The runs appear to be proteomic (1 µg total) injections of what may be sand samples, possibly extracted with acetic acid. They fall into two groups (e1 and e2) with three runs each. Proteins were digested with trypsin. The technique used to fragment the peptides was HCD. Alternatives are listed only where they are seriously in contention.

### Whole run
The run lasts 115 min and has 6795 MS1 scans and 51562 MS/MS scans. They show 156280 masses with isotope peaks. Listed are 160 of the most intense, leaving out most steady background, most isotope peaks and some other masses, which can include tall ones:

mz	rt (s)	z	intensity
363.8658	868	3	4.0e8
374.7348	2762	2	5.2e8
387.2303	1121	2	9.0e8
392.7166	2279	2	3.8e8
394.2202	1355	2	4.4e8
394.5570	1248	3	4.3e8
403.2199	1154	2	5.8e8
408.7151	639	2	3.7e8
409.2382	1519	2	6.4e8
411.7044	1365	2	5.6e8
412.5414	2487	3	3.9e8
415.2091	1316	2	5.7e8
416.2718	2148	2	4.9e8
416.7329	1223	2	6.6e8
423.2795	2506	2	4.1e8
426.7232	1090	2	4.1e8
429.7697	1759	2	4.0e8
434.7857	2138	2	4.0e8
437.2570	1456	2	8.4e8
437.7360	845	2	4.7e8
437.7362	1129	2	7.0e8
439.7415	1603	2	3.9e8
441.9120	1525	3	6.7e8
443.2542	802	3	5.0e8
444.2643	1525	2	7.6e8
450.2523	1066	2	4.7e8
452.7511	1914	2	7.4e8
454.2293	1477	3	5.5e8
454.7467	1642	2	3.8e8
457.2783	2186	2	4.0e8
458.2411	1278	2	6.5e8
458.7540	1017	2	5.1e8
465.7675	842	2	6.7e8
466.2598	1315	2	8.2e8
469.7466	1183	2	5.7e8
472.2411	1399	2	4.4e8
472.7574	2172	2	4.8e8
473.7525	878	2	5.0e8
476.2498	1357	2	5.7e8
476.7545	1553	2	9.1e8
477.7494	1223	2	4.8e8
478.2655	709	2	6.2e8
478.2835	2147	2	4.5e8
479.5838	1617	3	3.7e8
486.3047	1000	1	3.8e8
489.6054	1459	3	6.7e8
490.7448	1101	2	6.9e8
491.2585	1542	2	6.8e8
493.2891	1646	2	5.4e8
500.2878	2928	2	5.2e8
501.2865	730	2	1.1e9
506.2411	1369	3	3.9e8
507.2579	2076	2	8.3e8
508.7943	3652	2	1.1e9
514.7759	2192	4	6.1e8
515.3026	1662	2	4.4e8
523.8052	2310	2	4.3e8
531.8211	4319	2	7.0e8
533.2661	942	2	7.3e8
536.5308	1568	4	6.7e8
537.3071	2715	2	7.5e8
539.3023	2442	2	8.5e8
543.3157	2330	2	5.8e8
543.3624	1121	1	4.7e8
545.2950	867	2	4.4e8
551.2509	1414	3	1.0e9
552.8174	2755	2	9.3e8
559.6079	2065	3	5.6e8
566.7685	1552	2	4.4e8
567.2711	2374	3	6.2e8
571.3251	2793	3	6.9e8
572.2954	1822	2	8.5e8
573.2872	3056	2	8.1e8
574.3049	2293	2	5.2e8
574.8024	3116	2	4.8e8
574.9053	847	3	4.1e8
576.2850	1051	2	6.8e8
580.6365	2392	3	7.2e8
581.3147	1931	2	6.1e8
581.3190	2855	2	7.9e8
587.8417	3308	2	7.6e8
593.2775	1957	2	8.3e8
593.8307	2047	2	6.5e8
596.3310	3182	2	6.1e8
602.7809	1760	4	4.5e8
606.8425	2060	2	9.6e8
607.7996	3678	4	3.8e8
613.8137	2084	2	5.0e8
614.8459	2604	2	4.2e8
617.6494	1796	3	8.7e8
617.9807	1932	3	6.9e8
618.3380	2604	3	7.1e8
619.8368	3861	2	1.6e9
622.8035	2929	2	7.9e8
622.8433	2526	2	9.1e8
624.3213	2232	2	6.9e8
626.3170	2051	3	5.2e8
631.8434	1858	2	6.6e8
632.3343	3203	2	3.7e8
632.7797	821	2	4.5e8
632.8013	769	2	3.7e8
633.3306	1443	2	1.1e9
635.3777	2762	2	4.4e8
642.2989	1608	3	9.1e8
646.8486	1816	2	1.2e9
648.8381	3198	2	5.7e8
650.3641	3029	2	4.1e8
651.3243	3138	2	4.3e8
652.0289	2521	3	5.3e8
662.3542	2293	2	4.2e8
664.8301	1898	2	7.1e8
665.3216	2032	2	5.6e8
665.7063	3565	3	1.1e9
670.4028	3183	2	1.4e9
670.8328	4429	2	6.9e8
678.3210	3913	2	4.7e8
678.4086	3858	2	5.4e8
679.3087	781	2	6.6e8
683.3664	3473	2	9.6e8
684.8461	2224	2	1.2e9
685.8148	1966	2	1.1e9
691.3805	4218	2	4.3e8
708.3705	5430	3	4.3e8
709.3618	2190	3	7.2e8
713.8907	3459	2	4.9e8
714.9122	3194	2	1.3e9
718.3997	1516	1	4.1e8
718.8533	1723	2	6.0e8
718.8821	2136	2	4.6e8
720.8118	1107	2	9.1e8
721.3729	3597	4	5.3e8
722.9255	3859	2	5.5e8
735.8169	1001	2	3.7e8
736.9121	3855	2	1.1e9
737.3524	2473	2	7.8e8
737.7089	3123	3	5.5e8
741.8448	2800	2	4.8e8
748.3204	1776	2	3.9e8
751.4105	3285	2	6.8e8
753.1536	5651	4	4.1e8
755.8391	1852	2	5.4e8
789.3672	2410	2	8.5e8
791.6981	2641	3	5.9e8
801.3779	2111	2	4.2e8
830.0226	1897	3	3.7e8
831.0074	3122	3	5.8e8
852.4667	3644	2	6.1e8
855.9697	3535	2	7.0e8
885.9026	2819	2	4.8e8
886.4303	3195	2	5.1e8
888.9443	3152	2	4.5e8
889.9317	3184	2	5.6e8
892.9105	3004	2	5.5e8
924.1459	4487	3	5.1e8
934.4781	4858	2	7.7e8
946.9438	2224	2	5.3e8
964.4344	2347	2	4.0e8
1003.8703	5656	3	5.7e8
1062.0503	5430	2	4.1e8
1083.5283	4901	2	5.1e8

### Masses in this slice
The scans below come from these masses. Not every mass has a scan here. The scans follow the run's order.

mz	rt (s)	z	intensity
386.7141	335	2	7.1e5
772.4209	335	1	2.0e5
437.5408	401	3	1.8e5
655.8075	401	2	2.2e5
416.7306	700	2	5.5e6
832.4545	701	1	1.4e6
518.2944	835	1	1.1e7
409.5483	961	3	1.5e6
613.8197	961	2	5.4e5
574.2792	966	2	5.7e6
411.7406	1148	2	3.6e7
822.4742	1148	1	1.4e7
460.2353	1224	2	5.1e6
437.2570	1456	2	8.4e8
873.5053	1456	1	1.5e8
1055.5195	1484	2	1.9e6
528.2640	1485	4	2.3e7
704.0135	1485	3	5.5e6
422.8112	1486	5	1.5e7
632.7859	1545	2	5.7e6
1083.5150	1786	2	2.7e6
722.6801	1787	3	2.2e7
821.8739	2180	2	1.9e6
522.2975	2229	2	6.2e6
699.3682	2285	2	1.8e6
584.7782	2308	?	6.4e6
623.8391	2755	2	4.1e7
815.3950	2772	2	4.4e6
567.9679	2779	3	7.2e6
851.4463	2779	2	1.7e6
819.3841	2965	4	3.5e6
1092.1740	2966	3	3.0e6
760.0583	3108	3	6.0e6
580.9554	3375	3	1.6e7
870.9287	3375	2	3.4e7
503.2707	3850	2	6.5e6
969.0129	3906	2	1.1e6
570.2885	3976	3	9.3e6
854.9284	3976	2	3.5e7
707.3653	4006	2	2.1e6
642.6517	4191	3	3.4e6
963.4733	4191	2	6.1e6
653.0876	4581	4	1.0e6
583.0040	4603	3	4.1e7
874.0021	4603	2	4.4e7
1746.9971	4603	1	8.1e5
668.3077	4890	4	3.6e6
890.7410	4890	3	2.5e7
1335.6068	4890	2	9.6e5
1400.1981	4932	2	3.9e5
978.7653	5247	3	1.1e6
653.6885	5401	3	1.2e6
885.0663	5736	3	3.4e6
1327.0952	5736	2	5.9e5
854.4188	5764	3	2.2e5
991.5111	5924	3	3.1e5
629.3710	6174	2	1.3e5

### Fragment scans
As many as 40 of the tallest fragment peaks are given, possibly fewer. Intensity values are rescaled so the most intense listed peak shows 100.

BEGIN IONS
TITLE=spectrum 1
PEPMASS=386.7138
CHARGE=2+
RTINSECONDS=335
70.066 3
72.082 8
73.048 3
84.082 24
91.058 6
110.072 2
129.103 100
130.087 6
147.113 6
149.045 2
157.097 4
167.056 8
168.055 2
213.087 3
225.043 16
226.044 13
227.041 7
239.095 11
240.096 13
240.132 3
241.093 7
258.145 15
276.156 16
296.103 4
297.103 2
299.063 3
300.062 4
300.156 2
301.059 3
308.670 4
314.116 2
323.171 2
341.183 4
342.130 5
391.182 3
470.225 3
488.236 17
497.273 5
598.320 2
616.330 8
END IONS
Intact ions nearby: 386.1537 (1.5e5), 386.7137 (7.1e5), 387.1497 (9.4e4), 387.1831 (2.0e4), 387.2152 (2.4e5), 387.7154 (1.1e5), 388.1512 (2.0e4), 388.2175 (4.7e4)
Annotated peaks: 147.113 [y1], 276.156 [y2], 391.182 [y3], 488.236 [y4], 616.330 [y5], 308.670 [y5++], 157.097 [b2], 497.273 [b5], 130.087 [y1-NH3], 258.145 [y2-H2O], 470.225 [y4-H2O], 598.320 [y5-H2O], 300.156 [y5-NH3++], 240.132 [b5-H2O++], 129.103 [a2], 213.087 [int PD], 341.183 [int KPD], 342.130 [int PDE], 70.066 [Imm-P], 72.082 [Imm-V], 84.082 [Imm-K-NH3]
Rank 1: GVKPDEK, probability 0.98

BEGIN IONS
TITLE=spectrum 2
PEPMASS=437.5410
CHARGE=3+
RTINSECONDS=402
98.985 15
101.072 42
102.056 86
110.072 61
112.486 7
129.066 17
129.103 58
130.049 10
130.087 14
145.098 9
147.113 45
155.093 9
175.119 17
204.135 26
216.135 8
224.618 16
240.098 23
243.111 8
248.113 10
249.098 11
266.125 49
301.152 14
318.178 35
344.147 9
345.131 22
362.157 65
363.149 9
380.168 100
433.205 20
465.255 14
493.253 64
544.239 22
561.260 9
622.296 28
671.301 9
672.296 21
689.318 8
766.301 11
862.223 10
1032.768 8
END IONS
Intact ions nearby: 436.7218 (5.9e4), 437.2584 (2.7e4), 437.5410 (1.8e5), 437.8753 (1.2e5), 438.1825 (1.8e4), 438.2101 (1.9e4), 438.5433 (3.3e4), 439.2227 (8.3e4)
Annotated peaks: 147.113 [y1], 204.135 [y2], 318.178 [y3], 433.205 [y4], 561.260 [y5], 689.318 [y6], 266.125 [b2], 380.168 [b3], 493.253 [b4], 622.296 [b5], 129.103 [y1-H2O], 130.087 [y1-NH3], 301.152 [y3-NH3], 544.239 [y5-NH3], 672.296 [y6-NH3], 248.113 [b2-H2O], 249.098 [b2-NH3], 362.157 [b3-H2O], 465.255 [a4], 243.111 [int QN], 101.072 [Imm-Q], 102.056 [Imm-E], 110.072 [Imm-H]
Rank 1: HQNLEQQDNGK, probability 0.99

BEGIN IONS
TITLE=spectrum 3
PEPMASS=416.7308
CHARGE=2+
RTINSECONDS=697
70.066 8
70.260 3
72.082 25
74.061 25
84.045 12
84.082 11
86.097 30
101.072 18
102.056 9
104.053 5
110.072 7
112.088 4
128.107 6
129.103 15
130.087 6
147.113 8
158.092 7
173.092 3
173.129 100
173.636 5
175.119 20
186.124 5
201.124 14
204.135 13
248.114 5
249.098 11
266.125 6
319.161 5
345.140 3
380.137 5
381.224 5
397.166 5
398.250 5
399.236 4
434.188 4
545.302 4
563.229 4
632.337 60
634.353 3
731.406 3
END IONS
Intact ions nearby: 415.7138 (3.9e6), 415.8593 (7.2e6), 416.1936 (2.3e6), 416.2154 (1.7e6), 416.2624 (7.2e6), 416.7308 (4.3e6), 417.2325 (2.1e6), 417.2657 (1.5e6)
Annotated peaks: 175.119 [y1], 545.302 [y4], 632.337 [y5], 731.406 [y6], 201.124 [b2], 158.092 [y1-NH3], 398.250 [y3-H2O], 399.236 [y3-NH3], 74.061 [a1], 173.129 [a2], 345.140 [int SEQ], 72.082 [Imm-V], 84.045 [Imm-E-H2O], 86.097 [Imm-L/I], 101.072 [Imm-Q], 102.056 [Imm-E], 112.088 [Imm-R-NH3]
Rank 1: TVSEQLR, probability 0.95
Looks chimeric with: QHMLTAEDDGK (3+), giving 147.113 [y1], 204.135 [y2], 266.125 [b2], 319.161 [y3], 397.166 [b3], 434.188 [y4], 563.229 [y5]

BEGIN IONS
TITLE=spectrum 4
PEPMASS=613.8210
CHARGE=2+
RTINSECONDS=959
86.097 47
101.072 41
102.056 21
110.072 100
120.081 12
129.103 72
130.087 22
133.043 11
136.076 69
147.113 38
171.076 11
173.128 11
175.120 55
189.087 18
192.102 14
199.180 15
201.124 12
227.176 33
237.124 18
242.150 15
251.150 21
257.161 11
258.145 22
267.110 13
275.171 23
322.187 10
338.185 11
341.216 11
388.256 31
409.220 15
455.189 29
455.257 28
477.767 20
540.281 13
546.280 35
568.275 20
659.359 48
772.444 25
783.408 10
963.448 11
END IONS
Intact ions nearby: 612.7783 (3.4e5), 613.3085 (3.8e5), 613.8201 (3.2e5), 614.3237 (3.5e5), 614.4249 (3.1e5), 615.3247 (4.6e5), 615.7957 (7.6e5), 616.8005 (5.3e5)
Annotated peaks: 175.120 [y1], 338.185 [y2], 409.220 [y3], 546.280 [y4], 659.359 [y5], 772.444 [y6], 455.257 [y7++], 189.087 [b2], 455.189 [b4], 568.275 [b5], 171.076 [b2-H2O], 540.281 [a5], 199.180 [int LL-CO], 227.176 [int LL], 251.150 [int HL], 267.110 [int EH], 322.187 [int LHA], 86.097 [Imm-L/I], 102.056 [Imm-E], 110.072 [Imm-H], 136.076 [Imm-Y]
Rank 1: STEHLLHAYR, probability 0.99

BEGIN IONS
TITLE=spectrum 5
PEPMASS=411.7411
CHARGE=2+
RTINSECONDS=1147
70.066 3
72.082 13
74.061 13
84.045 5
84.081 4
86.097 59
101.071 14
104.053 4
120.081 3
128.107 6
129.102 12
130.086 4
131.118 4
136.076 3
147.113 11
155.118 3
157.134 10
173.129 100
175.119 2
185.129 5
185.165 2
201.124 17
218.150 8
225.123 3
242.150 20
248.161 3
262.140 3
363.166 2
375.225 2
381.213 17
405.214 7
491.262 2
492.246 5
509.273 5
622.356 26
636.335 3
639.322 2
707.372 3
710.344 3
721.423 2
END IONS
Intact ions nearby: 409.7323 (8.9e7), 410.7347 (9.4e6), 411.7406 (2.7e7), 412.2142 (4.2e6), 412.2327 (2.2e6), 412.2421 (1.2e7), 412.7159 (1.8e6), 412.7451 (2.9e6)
Annotated peaks: 147.113 [y1], 218.150 [y2], 381.213 [y3], 509.273 [y4], 622.356 [y5], 721.423 [y6], 201.124 [b2], 129.102 [y1-H2O], 130.086 [y1-NH3], 491.262 [y4-H2O], 492.246 [y4-NH3], 74.061 [a1], 173.129 [a2], 242.150 [int LQ], 363.166 [int QYA], 405.214 [int LQY], 72.082 [Imm-V], 84.045 [Imm-Q-NH3], 84.081 [Imm-K-NH3], 86.097 [Imm-L/I], 101.071 [Imm-Q], 136.076 [Imm-Y]
Rank 1: TVLQYAK, probability 0.99

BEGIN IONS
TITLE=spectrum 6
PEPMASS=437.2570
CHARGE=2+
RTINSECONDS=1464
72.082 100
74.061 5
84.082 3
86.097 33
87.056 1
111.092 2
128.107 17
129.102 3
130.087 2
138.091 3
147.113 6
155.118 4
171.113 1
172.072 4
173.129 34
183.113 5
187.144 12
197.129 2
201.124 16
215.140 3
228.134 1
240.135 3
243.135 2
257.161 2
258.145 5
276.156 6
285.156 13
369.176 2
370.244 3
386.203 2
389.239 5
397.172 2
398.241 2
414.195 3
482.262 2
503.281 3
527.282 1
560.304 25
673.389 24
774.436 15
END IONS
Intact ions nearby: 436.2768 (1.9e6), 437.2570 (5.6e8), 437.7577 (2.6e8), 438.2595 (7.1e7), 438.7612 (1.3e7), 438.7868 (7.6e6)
Annotated peaks: 147.113 [y1], 276.156 [y2], 389.239 [y3], 503.281 [y4], 560.304 [y5], 673.389 [y6], 774.436 [y7], 201.124 [b2], 129.102 [y1-H2O], 130.087 [y1-NH3], 258.145 [y2-H2O], 183.113 [b2-H2O], 173.129 [a2], 171.113 [int IG], 172.072 [int GN], 187.144 [int TI-CO], 197.129 [int TI-H2O], 215.140 [int TI], 228.134 [int NL], 243.135 [int LE], 285.156 [int IGN], 386.203 [int TIGN], 398.241 [int IGNL], 72.082 [Imm-V], 74.061 [Imm-T], 84.082 [Imm-K-NH3], 86.097 [Imm-L/I], 87.056 [Imm-N]
Rank 1: VTIGNLEK, probability 0.99

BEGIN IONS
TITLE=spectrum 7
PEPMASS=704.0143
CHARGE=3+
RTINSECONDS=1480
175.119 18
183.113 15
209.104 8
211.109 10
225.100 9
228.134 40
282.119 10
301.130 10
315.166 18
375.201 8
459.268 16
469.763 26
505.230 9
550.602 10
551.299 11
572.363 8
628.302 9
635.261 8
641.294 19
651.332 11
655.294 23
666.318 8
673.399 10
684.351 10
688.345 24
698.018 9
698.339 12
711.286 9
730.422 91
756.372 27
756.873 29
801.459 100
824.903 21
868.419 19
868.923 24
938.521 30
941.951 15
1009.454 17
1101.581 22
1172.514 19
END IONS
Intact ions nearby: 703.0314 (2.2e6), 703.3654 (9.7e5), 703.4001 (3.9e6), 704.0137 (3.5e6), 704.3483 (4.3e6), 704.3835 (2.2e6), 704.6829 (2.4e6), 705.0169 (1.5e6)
Annotated peaks: 175.119 [y1], 459.268 [y4], 673.399 [y6], 730.422 [y7], 801.459 [y8], 938.521 [y9], 469.763 [y9++], 1101.581 [y10], 551.299 [y10++], 684.351 [y12++], 756.372 [y14++], 824.903 [y15++], 868.419 [y16++], 941.951 [y17++], 628.302 [y17+++], 666.318 [y18+++], 228.134 [b2], 375.201 [b3], 1009.454 [b9], 505.230 [b9++], 1172.514 [b10], 655.294 [b11++], 211.109 [b2-NH3], 698.339 [precursor-NH3+++], 209.104 [int HA], 225.100 [int SH], 282.119 [int SHG], 301.130 [int YH], 756.873 [y14++ isotope], 868.923 [y16++ isotope]
Rank 1: LNFSHGSHEYHAGTIANVR, probability 0.99

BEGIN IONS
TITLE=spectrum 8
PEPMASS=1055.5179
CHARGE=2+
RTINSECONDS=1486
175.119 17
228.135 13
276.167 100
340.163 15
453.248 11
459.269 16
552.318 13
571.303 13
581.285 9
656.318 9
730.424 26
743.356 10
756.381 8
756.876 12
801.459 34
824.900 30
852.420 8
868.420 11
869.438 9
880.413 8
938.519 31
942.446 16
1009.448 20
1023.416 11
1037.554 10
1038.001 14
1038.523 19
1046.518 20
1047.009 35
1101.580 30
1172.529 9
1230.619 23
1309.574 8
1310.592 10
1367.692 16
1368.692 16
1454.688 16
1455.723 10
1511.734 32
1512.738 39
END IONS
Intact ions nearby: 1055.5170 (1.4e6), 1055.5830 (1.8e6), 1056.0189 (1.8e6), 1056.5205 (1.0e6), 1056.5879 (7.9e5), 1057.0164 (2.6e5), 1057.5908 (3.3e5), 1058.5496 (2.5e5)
Same neutral mass as scan 7, at another charge and at about the same time. Recurring here: that scan's y4, y7, y8, y9, y10, y14++, y15++ and y16++.
Annotated peaks: 175.119 [y1], 459.269 [y4], 730.424 [y7], 801.459 [y8], 938.519 [y9], 1101.580 [y10], 1230.619 [y11], 1367.692 [y12], 1511.734 [y14], 756.381 [y14++], 824.900 [y15++], 868.420 [y16++], 228.135 [b2], 656.318 [b6], 743.356 [b7], 880.413 [b8], 1009.448 [b9], 1172.529 [b10], 1309.574 [b11], 581.285 [b5-H2O], 1046.518 [precursor-H2O++], 1047.009 [precursor-NH3++], 1368.692 [y12 isotope], 1512.738 [y14 isotope]
Rank 1: LNFSHGSHEYHAGTIANVR, probability 0.99

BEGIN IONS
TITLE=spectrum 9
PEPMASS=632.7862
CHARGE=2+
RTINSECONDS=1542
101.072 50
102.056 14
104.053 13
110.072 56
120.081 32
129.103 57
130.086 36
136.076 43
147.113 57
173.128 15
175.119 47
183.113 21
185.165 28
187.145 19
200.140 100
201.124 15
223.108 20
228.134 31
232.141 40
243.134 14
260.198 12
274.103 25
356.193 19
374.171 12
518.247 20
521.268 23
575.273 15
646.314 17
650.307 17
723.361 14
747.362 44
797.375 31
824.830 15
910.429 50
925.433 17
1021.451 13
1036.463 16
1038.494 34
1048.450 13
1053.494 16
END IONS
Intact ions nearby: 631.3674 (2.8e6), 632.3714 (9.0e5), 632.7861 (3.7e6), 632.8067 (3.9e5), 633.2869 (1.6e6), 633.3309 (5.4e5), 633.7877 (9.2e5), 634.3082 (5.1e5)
Annotated peaks: 147.113 [y1], 723.361 [y6], 274.103 [b3], 129.103 [y1-H2O], 130.086 [y1-NH3], 104.053 [Imm-M], 110.072 [Imm-H], 120.081 [Imm-F]
Rank 1: TGDMHFTDNVK, probability 0.60

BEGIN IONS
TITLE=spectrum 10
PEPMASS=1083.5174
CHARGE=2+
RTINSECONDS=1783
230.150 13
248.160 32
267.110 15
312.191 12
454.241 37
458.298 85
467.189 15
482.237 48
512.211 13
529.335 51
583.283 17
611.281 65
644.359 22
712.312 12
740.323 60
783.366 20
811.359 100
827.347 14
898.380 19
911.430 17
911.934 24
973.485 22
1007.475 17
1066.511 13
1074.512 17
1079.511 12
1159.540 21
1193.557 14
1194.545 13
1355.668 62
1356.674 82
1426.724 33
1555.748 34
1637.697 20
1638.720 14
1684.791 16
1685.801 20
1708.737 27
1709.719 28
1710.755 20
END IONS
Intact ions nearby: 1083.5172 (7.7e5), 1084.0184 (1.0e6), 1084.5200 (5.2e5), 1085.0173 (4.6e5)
Annotated peaks: 248.160 [y2], 458.298 [y4], 529.335 [y5], 644.359 [y6], 973.485 [y9], 1159.540 [y11], 1355.668 [y13], 1555.748 [y15], 1684.791 [y16], 911.430 [y17++], 482.237 [b5], 611.281 [b6], 740.323 [b7], 811.359 [b8], 1007.475 [b10], 1193.557 [b12], 1637.697 [b16], 1708.737 [b17], 230.150 [y2-H2O], 454.241 [a5], 583.283 [a6], 783.366 [a8], 1074.512 [precursor-H2O++], 267.110 [int HE], 312.191 [int PLT], 467.189 [int AHEE], 911.934 [y17++ isotope], 1356.674 [y13 isotope], 1685.801 [y16 isotope]
Rank 1: VSSAHEEAPVADAEEDAPLTK, probability 0.99

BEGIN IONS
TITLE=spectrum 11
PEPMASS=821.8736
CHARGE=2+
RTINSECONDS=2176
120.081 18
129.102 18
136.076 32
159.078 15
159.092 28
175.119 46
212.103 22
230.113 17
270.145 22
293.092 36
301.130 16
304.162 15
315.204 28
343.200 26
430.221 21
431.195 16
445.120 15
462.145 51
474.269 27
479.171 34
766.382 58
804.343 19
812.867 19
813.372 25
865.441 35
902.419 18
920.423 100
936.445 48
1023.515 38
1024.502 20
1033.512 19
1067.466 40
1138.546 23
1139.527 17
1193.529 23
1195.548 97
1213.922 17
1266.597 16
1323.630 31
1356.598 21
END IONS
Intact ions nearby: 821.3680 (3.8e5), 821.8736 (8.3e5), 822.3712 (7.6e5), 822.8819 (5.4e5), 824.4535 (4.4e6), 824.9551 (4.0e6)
Annotated peaks: 175.119 [y1], 304.162 [y2], 474.269 [y4], 766.382 [y6], 865.441 [y7], 1023.515 [y9], 1138.546 [y10], 1195.548 [y11], 1266.597 [y12], 1323.630 [y13], 812.867 [precursor-H2O++], 813.372 [precursor-NH3++], 212.103 [int TGA-H2O], 230.113 [int TGA], 136.076 [Imm-Y]
Rank 1: MSTGAGDSAVYEAVER, probability 0.99

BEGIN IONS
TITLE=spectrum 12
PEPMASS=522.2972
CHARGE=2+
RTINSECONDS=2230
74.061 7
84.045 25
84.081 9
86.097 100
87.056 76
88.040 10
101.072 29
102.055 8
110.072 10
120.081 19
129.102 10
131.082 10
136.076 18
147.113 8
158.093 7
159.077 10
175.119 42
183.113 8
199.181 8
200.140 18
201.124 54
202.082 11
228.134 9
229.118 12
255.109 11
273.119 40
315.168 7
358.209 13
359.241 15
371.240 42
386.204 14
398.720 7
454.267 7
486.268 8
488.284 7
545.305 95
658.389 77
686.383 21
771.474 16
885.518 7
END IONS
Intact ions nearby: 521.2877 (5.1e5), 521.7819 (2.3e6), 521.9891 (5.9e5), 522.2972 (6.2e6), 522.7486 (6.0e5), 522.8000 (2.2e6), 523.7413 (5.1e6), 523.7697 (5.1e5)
Annotated peaks: 175.119 [y1], 359.241 [y3], 488.284 [y4], 545.305 [y5], 658.389 [y6], 771.474 [y7], 885.518 [y8], 159.077 [b2], 273.119 [b3], 386.204 [b4], 158.093 [y1-NH3], 255.109 [b3-H2O], 131.082 [a2], 358.209 [a4], 200.140 [int NL-CO], 202.082 [int SN], 228.134 [int NL], 315.168 [int SNL], 84.045 [Imm-E-H2O], 86.097 [Imm-L/I], 87.056 [Imm-N], 102.055 [Imm-E]
Rank 1: ASNLLGEAIR, probability 0.99

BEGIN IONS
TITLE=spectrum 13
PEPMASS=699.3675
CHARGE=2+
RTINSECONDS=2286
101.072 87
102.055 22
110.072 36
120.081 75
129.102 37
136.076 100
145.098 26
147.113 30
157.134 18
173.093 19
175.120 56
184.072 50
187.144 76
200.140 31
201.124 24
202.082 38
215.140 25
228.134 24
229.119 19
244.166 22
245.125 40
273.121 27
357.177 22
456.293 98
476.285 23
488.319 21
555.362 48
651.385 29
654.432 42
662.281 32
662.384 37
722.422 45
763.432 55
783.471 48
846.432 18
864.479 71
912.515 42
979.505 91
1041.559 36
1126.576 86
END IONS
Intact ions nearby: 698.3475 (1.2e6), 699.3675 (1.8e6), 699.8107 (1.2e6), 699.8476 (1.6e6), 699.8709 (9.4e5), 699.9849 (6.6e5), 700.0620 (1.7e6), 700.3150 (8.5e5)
Annotated peaks: 175.120 [y1], 456.293 [y4], 555.362 [y5], 654.432 [y6], 783.471 [y7], 912.515 [y8], 1041.559 [y9], 229.119 [b2], 357.177 [b3], 201.124 [a2], 101.072 [Imm-Q], 102.055 [Imm-E]
Rank 1: LDQEEEVVPAIR, probability 0.99

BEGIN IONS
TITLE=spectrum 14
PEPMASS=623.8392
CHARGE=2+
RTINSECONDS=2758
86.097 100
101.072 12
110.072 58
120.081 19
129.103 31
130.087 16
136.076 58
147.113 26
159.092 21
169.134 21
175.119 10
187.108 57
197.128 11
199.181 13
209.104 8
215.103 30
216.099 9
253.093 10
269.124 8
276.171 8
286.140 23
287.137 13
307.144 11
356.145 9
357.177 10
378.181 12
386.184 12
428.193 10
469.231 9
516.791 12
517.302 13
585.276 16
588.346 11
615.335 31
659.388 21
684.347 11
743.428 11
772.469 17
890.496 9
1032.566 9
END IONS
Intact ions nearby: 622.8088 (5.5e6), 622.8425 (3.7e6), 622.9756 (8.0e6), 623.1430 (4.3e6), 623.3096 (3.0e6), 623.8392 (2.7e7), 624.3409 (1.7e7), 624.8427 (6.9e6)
Annotated peaks: 147.113 [y1], 615.335 [y5], 743.428 [y6], 890.496 [y7], 1032.566 [y9], 516.791 [y9++], 215.103 [b2], 286.140 [b3], 357.177 [b4], 129.103 [y1-H2O], 130.087 [y1-NH3], 187.108 [a2], 276.171 [int FK], 356.145 [int PEE], 469.231 [int PEEL], 86.097 [Imm-L/I], 120.081 [Imm-F]
Rank 1: DVAAFKPEELK, probability 0.99

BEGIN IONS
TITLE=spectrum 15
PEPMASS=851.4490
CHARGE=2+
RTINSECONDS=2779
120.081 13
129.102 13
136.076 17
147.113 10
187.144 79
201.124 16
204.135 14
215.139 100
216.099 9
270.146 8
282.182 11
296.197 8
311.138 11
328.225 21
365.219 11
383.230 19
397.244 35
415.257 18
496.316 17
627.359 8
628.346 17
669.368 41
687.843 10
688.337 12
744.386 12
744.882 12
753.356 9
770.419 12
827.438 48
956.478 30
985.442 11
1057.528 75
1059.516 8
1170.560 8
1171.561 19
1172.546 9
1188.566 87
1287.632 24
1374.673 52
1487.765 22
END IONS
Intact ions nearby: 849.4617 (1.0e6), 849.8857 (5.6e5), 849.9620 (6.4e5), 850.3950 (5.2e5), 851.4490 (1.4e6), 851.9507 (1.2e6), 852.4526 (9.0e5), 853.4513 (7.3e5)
Annotated peaks: 147.113 [y1], 204.135 [y2], 669.368 [y6], 770.419 [y7], 827.438 [y8], 956.478 [y9], 1057.528 [y10], 1188.566 [y11], 1287.632 [y12], 1374.673 [y13], 687.843 [y13++], 1487.765 [y14], 744.386 [y14++], 215.139 [b2], 328.225 [b3], 415.257 [b4], 129.102 [y1-H2O], 1170.560 [y11-H2O], 1171.561 [y11-NH3], 397.244 [b4-H2O], 496.316 [b5-H2O], 627.359 [b6-H2O], 187.144 [a2], 201.124 [int LS], 744.882 [y14++ isotope]
Rank 1: TLLSVMTEGTPRPDGK, probability 0.99

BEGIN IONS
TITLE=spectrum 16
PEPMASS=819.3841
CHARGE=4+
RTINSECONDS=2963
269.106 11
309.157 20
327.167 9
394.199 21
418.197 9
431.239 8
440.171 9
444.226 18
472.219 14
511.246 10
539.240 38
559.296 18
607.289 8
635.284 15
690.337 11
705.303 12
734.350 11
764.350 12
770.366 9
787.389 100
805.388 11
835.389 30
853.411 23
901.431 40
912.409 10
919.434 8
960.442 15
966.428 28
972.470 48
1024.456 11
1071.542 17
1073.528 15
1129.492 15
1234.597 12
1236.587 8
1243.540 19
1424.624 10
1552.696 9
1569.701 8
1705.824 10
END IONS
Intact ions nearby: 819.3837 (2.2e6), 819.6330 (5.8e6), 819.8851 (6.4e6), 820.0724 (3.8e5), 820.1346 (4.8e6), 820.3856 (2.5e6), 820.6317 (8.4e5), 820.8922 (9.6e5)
Annotated peaks: 431.239 [y3], 559.296 [y4], 690.337 [y5], 787.389 [y6], 394.199 [y6++], 901.431 [y7], 972.470 [y8], 1071.542 [y9], 1234.597 [y10], 1705.824 [y15], 853.411 [y15++], 269.106 [b2], 440.171 [b4], 539.240 [b5], 764.350 [b8], 835.389 [b9], 418.197 [b9++], 966.428 [b10], 1129.492 [b11], 1243.540 [b12], 1569.701 [b15], 770.366 [y6-NH3], 1424.624 [b14-NH3], 511.246 [a5], 309.157 [int PGPG], 327.167 [int PTQ], 472.219 [int PGPGY], 635.284 [int PGPGYY]
Rank 1: MHGNVPGAAMYNPTQPGPGYYVANPMQQQR, probability 0.99

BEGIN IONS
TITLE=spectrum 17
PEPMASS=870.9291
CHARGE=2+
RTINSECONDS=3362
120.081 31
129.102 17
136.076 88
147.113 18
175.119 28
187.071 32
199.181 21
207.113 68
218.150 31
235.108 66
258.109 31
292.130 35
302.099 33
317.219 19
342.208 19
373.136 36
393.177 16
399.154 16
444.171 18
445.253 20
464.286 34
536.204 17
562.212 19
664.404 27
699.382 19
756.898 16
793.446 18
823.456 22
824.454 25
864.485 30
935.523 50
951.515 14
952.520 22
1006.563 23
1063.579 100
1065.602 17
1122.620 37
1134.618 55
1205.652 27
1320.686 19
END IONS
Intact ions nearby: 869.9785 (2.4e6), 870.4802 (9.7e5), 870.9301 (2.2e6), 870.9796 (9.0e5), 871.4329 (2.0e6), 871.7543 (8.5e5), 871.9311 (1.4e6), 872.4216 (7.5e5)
Annotated peaks: 147.113 [y1], 218.150 [y2], 317.219 [y3], 464.286 [y4], 664.404 [y6], 793.446 [y7], 864.485 [y8], 935.523 [y9], 1006.563 [y10], 1063.579 [y11], 1134.618 [y12], 1205.652 [y13], 1320.686 [y14], 235.108 [b2], 292.130 [b3], 536.204 [b5], 129.102 [y1-H2O], 207.113 [a2], 187.071 [int GE], 258.109 [int AGE], 302.099 [int GED], 373.136 [int AGED], 120.081 [Imm-F], 136.076 [Imm-Y]
Rank 1: YAGEDAAGAAAESLFVAK, probability 0.99

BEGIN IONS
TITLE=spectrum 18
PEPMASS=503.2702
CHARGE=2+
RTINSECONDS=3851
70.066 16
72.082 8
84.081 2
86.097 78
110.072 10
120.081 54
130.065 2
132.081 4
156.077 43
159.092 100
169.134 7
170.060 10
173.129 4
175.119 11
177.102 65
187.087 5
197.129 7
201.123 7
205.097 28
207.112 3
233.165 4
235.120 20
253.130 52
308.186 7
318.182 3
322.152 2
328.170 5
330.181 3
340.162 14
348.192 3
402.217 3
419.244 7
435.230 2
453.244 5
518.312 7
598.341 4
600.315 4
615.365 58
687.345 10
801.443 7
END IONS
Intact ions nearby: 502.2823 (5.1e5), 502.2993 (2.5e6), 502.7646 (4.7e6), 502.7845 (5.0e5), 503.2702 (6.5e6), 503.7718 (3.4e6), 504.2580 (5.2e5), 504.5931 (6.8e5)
Annotated peaks: 175.119 [y1], 419.244 [y3], 518.312 [y4], 615.365 [y5], 308.186 [y5++], 801.443 [y6], 205.097 [b2], 402.217 [y3-NH3], 598.341 [y5-NH3], 187.087 [b2-H2O], 177.102 [a2], 169.134 [int PV-CO], 197.129 [int PV], 328.170 [int PVM], 70.066 [Imm-P], 72.082 [Imm-V], 86.097 [Imm-L/I], 120.081 [Imm-F], 159.092 [Imm-W]
Rank 1: GFWPVMLR, probability 0.99

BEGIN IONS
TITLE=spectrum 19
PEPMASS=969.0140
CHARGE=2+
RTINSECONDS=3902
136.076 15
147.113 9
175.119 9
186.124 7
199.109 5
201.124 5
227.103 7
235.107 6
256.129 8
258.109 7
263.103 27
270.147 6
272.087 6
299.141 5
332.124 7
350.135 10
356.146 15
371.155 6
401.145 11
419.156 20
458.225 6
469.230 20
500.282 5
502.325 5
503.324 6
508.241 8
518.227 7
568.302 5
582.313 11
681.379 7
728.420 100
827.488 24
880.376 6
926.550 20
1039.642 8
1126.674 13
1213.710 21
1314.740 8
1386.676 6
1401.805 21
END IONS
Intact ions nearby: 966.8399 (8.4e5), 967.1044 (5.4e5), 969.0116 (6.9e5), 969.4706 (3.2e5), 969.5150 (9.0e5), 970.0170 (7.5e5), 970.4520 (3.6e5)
Annotated peaks: 147.113 [y1], 502.325 [y4], 728.420 [y6], 827.488 [y7], 926.550 [y8], 1039.642 [y9], 1126.674 [y10], 1213.710 [y11], 263.103 [b2], 350.135 [b3], 332.124 [b3-H2O], 419.156 [b4-H2O], 518.227 [b5-H2O], 880.376 [b9-H2O], 235.107 [a2], 199.109 [int PE-CO], 201.124 [int SI], 227.103 [int PE], 356.146 [int PEE], 469.230 [int PEEL], 582.313 [int PEELL]
Rank 1: FDSSVSTSSIVVPEELLK, probability 0.99

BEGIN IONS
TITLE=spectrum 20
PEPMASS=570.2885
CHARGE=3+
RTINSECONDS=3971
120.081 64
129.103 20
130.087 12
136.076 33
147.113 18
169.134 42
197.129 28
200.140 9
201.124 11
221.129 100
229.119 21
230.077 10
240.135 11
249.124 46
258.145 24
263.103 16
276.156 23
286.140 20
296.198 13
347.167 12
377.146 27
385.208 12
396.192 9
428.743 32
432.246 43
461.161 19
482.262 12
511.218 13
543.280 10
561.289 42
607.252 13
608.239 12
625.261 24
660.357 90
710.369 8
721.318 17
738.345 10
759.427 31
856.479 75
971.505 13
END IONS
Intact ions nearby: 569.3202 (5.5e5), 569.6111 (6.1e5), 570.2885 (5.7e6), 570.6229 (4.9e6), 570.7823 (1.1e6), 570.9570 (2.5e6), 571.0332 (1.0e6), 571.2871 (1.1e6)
Annotated peaks: 147.113 [y1], 276.156 [y2], 432.246 [y4], 561.289 [y5], 660.357 [y6], 759.427 [y7], 856.479 [y8], 428.743 [y8++], 971.505 [y9], 249.124 [b2], 396.192 [b3], 511.218 [b4], 625.261 [b5], 738.345 [b6], 129.103 [y1-H2O], 130.087 [y1-NH3], 258.145 [y2-H2O], 543.280 [y5-H2O], 607.252 [b5-H2O], 608.239 [b5-NH3], 721.318 [b6-NH3], 221.129 [a2], 169.134 [int PV-CO], 197.129 [int PV], 201.124 [int ID-CO], 229.119 [int ID], 230.077 [int DN], 263.103 [int FD], 286.140 [int VEG], 296.198 [int PVV], 377.146 [int FDN], 385.208 [int VVEG], 482.262 [int PVVEG], 120.081 [Imm-F]
Rank 1: TFFDNIDPVVEGVEK, probability 0.99

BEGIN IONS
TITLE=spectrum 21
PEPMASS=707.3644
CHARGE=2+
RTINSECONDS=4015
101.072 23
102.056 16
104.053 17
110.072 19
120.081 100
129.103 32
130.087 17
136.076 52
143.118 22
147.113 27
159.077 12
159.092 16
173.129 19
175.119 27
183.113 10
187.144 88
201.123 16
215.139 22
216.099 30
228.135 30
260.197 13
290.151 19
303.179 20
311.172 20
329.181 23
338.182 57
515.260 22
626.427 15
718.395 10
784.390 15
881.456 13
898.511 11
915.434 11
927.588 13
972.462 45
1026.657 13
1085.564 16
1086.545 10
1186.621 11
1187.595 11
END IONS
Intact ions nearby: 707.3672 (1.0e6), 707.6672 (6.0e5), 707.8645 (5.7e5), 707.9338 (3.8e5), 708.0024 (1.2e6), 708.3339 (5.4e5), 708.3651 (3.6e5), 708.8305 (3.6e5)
Annotated peaks: 175.119 [y1], 338.182 [y2], 784.390 [y6], 915.434 [y7], 972.462 [y8], 228.135 [b2], 329.181 [b3], 311.172 [b3-H2O], 187.144 [int TL-CO], 215.139 [int TL], 216.099 [int NT], 104.053 [Imm-M], 120.081 [Imm-F], 136.076 [Imm-Y]
Rank 1: LNTLGMAIFDYR, probability 0.99

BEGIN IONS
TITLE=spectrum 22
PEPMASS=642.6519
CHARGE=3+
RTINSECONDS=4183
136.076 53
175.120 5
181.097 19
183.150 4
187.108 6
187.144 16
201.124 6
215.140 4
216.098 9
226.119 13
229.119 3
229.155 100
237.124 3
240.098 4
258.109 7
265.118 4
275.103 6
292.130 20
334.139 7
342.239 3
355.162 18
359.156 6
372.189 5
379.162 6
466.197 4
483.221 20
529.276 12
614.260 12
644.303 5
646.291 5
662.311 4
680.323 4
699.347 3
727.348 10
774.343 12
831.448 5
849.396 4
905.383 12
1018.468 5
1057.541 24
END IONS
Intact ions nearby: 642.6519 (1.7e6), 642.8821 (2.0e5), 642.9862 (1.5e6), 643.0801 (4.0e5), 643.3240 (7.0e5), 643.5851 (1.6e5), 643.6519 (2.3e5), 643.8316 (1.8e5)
Annotated peaks: 229.155 [y2], 342.239 [y3], 292.130 [b2], 646.291 [b5], 774.343 [b6], 905.383 [b7], 1018.468 [b8], 275.103 [b2-NH3], 201.124 [int LS], 216.098 [int SQ], 226.119 [int QP], 237.124 [int TY-CO], 240.098 [int QE-H2O], 258.109 [int QE], 265.118 [int TY], 355.162 [int PQE], 379.162 [int YSQ], 483.221 [int QPQE], 614.260 [int PQEQM], 727.348 [int PQEQML], 136.076 [Imm-Y]
Rank 1: YQPQEQMLSTYSQLPL, probability 0.90

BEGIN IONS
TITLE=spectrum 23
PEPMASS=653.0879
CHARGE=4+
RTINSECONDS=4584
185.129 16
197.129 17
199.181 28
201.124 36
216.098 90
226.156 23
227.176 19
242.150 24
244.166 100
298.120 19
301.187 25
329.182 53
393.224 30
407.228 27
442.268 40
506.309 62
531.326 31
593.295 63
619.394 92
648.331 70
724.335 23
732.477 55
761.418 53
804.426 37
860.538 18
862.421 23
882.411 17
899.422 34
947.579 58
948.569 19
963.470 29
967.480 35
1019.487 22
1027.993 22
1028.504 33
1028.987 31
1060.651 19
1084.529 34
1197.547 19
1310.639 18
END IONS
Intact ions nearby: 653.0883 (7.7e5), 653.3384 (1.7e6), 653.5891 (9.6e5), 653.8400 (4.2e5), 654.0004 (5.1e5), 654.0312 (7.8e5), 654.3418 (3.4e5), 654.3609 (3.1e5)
Annotated peaks: 244.166 [y2], 407.228 [y3], 1197.547 [y9], 1310.639 [y10], 862.421 [y13++], 963.470 [y15++], 1027.993 [y16++], 1084.529 [y17++], 201.124 [b2], 329.182 [b4], 442.268 [b5], 226.156 [y2-H2O], 1019.487 [y16-NH3++], 301.187 [a4], 216.098 [int SGA], 242.150 [int GAL]
Rank 1: ISGALLETTWNILNHHSEWYPK, probability 0.90
Looks chimeric with: VVSQENNGAISQLILAFR (3+), giving 393.224 [y3], 506.309 [y4], 619.394 [y5], 732.477 [y6], 860.538 [y7], 899.422 [b9], 1060.651 [y9]

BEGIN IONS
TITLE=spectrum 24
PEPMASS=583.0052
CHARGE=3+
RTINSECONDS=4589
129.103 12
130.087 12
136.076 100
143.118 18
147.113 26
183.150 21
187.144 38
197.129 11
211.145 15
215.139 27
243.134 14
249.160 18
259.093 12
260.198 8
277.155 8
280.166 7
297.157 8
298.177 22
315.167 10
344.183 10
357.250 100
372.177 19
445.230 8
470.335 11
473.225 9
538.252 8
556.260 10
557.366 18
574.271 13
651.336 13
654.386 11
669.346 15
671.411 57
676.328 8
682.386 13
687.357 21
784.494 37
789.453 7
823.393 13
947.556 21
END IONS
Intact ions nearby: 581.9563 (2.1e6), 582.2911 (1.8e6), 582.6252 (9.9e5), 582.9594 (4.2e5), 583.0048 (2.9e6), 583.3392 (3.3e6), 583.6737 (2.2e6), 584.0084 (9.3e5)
Annotated peaks: 147.113 [y1], 260.198 [y2], 357.250 [y3], 470.335 [y4], 557.366 [y5], 671.411 [y6], 784.494 [y7], 947.556 [y8], 215.139 [b2], 687.357 [b6], 129.103 [y1-H2O], 130.087 [y1-NH3], 654.386 [y6-NH3], 197.129 [b2-H2O], 298.177 [b3-H2O], 669.346 [b6-H2O], 187.144 [a2], 183.150 [int LP-CO], 211.145 [int LP], 243.134 [int LE], 249.160 [int IY-CO], 259.093 [int EE], 277.155 [int IY], 297.157 [int LNS-H2O], 315.167 [int LNS], 344.183 [int TLE], 372.177 [int LEE], 445.230 [int TTLE], 473.225 [int TLEE], 136.076 [Imm-Y]
Rank 1: ITTLEEIYLNSLPIK, probability 0.99

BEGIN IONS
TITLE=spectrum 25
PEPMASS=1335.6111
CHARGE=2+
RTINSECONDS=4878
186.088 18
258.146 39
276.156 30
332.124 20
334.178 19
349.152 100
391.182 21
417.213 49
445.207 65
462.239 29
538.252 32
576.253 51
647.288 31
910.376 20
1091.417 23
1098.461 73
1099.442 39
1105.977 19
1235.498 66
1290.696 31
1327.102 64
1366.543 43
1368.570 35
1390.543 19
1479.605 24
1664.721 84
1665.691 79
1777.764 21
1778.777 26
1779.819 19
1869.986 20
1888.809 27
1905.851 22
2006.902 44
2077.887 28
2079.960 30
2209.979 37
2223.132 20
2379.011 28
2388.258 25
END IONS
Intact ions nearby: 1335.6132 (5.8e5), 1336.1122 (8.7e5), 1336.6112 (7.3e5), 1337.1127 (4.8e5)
Annotated peaks: 276.156 [y2], 391.182 [y3], 538.252 [y4], 910.376 [y7], 1098.461 [y9], 1235.498 [y10], 1366.543 [y11], 1479.605 [y12], 1664.721 [y14], 1777.764 [y15], 1905.851 [y16], 2006.902 [y17], 186.088 [b2], 349.152 [b3], 462.239 [b4], 258.146 [y2-H2O], 1888.809 [y16-NH3], 332.124 [b3-NH3], 445.207 [b4-NH3], 576.253 [b5-NH3], 647.288 [b6-NH3], 1327.102 [precursor-NH3++], 334.178 [int GYI], 1778.777 [y15 isotope]
Rank 1: QGYIMATQIGQIMHGMEQDFDEK, probability 0.99

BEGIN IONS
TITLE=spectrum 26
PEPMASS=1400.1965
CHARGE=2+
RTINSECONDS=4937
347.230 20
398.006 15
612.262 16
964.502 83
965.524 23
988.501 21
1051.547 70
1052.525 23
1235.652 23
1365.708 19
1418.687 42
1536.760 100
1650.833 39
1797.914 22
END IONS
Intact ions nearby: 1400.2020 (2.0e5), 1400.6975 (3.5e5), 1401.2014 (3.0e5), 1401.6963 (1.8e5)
Annotated peaks: 347.230 [y3], 1051.547 [y10], 1536.760 [y15]
Rank 1: VGAGIDDLDFFIGDEALSPAATNYTVK, probability 0.60

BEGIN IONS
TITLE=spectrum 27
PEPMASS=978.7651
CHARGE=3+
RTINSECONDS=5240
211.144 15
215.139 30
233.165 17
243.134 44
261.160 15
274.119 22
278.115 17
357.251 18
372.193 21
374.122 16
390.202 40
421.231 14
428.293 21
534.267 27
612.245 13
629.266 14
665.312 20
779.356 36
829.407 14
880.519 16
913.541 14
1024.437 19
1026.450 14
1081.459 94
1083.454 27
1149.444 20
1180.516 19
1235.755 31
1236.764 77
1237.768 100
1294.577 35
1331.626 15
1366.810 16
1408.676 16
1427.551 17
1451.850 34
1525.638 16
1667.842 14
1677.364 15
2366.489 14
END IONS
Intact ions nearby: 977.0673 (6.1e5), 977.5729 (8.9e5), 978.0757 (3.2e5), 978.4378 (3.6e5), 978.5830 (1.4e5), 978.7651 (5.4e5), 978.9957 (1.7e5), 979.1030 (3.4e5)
Annotated peaks: 534.267 [y4], 665.312 [y5], 779.356 [y6], 1024.437 [y8], 1081.459 [y9], 1180.516 [y10], 1294.577 [y11], 629.266 [b6], 1149.444 [b10], 1525.638 [b13], 612.245 [b6-NH3], 274.119 [a2], 374.122 [int DEE]
Rank 1: DWGNGVDEEFYNVLNVGNMNMNC(cam)LK picked at isotope +2, probability 0.80; else DWGNGVDEEFYN(deam)VLNVGNMNMNC(cam)LK picked at isotope +1, probability 0.05
A deamidated peptide is hard to tell from a heavier isotope of the unmodified one.

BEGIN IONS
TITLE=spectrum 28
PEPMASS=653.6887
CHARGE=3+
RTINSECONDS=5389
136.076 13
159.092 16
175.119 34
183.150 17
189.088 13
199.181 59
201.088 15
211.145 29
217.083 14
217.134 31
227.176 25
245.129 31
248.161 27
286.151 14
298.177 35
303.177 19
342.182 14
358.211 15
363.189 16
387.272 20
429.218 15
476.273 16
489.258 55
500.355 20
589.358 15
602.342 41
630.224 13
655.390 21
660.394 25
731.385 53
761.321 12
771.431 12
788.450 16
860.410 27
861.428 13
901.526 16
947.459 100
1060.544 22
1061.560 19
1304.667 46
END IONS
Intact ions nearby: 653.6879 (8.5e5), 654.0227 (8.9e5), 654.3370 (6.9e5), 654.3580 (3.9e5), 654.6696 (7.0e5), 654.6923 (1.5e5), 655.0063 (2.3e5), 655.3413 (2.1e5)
Annotated peaks: 175.119 [y1], 303.177 [y2], 489.258 [y3], 245.129 [y3++], 602.342 [y4], 731.385 [y5], 947.459 [y7], 1060.544 [y8], 1304.667 [y10], 227.176 [b2], 655.390 [b6], 286.151 [y2-NH3], 199.181 [a2], 183.150 [int PL-CO], 189.088 [int SE-CO], 211.145 [int PL], 217.083 [int SE], 298.177 [int ISP], 342.182 [int PLM], 358.211 [int PFI], 429.218 [int SPLM], 159.092 [Imm-W]
Rank 1: LISPLMPFISEELWQR, probability 0.99
Looks chimeric with: EEC(cam)QTLVAELQALLDTK (3+), giving 248.161 [y2], 363.189 [y3], 476.273 [y4], 589.358 [y5], 660.394 [y6], 788.450 [y7]

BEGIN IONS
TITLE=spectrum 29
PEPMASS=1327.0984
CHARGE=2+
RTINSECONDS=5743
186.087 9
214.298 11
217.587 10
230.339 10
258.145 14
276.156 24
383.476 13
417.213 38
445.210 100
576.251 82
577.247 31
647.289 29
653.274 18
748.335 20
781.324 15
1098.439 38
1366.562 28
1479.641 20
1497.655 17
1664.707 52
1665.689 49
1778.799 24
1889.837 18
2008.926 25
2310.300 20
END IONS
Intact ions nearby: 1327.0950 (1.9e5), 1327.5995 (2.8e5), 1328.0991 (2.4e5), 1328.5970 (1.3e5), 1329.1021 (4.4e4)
Relative to scan 25, this peptide measures about 17.03 Da lighter. Shared peaks include scan 25's y2, y9 and y14. Moved by the same mass: scan 25's b4 to 445.210.
Annotated peaks: 276.156 [y2], 653.274 [y5], 1098.439 [y9], 1479.641 [y12], 1664.707 [y14], 445.210 [b4], 576.251 [b5], 647.289 [b6], 748.335 [b7], 258.145 [y2-H2O], 417.213 [a4], 186.087 [int GQ]
Rank 1: (pyro)-QGYIMATQIGQIMHGMEQDFDEK, probability 0.99

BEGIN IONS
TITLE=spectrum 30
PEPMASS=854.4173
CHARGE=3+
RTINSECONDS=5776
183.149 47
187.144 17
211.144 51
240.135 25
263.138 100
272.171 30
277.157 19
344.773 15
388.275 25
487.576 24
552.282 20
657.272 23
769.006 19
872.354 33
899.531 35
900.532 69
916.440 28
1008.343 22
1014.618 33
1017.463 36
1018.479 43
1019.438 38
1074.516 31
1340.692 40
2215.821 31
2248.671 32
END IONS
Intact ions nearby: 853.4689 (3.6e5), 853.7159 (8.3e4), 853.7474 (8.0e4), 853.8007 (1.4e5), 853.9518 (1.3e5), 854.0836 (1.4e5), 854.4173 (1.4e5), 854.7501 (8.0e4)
Annotated peaks: 916.440 [y7], 1017.463 [y8], 1340.692 [y11], 657.272 [b6], 872.354 [b8], 1019.438 [b9]
Rank 1: DPVNC(cam)ASQFVTPLITWTSTYMK picked at isotope +2, probability 0.90

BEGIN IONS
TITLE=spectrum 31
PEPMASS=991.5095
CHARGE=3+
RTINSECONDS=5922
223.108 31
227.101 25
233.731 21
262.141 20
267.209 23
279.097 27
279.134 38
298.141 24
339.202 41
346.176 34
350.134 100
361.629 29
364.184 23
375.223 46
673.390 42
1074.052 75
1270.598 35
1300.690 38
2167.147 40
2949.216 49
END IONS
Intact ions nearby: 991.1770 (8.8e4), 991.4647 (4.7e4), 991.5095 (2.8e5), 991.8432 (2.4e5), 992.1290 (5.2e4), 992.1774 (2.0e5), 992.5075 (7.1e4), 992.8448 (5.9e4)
Annotated peaks: 262.141 [y2], 375.223 [y3], 673.390 [y6], 1300.690 [y11], 364.184 [b3], 346.176 [b3-H2O], 350.134 [int YAD]
Rank 1: ISYADYILFEELDVYHVLDANILDK picked at isotope +1, probability 0.60

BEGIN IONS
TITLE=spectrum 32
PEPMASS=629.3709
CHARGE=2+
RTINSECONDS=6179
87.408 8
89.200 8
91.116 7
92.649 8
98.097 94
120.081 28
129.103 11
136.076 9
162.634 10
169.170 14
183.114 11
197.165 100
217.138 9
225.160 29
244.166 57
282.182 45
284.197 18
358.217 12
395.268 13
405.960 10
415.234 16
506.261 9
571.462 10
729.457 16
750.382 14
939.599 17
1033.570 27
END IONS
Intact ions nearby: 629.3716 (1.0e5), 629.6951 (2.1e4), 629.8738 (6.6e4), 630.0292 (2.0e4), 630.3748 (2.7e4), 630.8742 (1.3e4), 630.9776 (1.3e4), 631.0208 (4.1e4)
Annotated peaks: 244.166 [y2], 506.261 [y4], 750.382 [y6], 1033.570 [y9], 225.160 [b2], 282.182 [b3], 395.268 [b4], 129.103 [y1-H2O], 98.097 [a1], 197.165 [a2], 284.197 [int GIL], 358.217 [int ILM], 120.081 [Imm-F]
Rank 1: (+26)-VVGILMIFDPK, probability 0.85

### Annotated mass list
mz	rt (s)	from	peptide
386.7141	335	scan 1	GVKPDEK
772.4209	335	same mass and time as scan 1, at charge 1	GVKPDEK
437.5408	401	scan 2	HQNLEQQDNGK
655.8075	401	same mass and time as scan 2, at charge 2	HQNLEQQDNGK
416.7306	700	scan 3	TVSEQLR
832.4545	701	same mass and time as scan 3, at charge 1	TVSEQLR
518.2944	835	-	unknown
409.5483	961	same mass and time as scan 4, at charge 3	STEHLLHAYR
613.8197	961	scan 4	STEHLLHAYR
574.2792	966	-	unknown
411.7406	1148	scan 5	TVLQYAK
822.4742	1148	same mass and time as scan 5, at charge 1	TVLQYAK
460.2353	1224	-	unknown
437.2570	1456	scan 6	VTIGNLEK
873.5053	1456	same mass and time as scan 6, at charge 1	VTIGNLEK
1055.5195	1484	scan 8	LNFSHGSHEYHAGTIANVR
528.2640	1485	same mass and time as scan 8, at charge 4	LNFSHGSHEYHAGTIANVR
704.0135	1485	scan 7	LNFSHGSHEYHAGTIANVR
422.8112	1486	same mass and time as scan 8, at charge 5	LNFSHGSHEYHAGTIANVR
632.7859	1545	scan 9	TGDMHFTDNVK (uncertain)
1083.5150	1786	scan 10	VSSAHEEAPVADAEEDAPLTK
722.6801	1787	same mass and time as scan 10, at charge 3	VSSAHEEAPVADAEEDAPLTK
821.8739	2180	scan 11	MSTGAGDSAVYEAVER
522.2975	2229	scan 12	ASNLLGEAIR
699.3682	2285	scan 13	LDQEEEVVPAIR
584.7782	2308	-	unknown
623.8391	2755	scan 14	DVAAFKPEELK
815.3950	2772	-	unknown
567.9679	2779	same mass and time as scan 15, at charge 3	TLLSVMTEGTPRPDGK
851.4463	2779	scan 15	TLLSVMTEGTPRPDGK
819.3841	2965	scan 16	MHGNVPGAAMYNPTQPGPGYYVANPMQQQR
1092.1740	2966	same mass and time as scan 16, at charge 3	MHGNVPGAAMYNPTQPGPGYYVANPMQQQR
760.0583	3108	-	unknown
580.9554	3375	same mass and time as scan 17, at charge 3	YAGEDAAGAAAESLFVAK
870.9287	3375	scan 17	YAGEDAAGAAAESLFVAK
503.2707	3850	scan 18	GFWPVMLR
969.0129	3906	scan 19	FDSSVSTSSIVVPEELLK
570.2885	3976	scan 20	TFFDNIDPVVEGVEK
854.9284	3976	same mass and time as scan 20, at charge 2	TFFDNIDPVVEGVEK
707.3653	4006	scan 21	LNTLGMAIFDYR
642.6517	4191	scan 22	YQPQEQMLSTYSQLPL
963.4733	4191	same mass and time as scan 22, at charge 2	YQPQEQMLSTYSQLPL
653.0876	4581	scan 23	ISGALLETTWNILNHHSEWYPK
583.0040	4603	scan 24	ITTLEEIYLNSLPIK
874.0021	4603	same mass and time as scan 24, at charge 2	ITTLEEIYLNSLPIK
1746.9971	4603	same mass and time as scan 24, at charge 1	ITTLEEIYLNSLPIK
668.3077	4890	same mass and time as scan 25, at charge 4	QGYIMATQIGQIMHGMEQDFDEK
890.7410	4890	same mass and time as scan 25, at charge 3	QGYIMATQIGQIMHGMEQDFDEK
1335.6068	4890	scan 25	QGYIMATQIGQIMHGMEQDFDEK
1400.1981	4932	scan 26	VGAGIDDLDFFIGDEALSPAATNYTVK (uncertain)
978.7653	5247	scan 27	DWGNGVDEEFYNVLNVGNMNMNC(cam)LK picked at isotope +2 (uncertain)
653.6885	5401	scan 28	LISPLMPFISEELWQR
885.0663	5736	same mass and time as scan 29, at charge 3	(pyro)-QGYIMATQIGQIMHGMEQDFDEK
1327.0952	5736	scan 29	(pyro)-QGYIMATQIGQIMHGMEQDFDEK
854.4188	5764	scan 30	DPVNC(cam)ASQFVTPLITWTSTYMK picked at isotope +2
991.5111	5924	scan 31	ISYADYILFEELDVYHVLDANILDK picked at isotope +1 (uncertain)
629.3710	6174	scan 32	(+26)-VVGILMIFDPK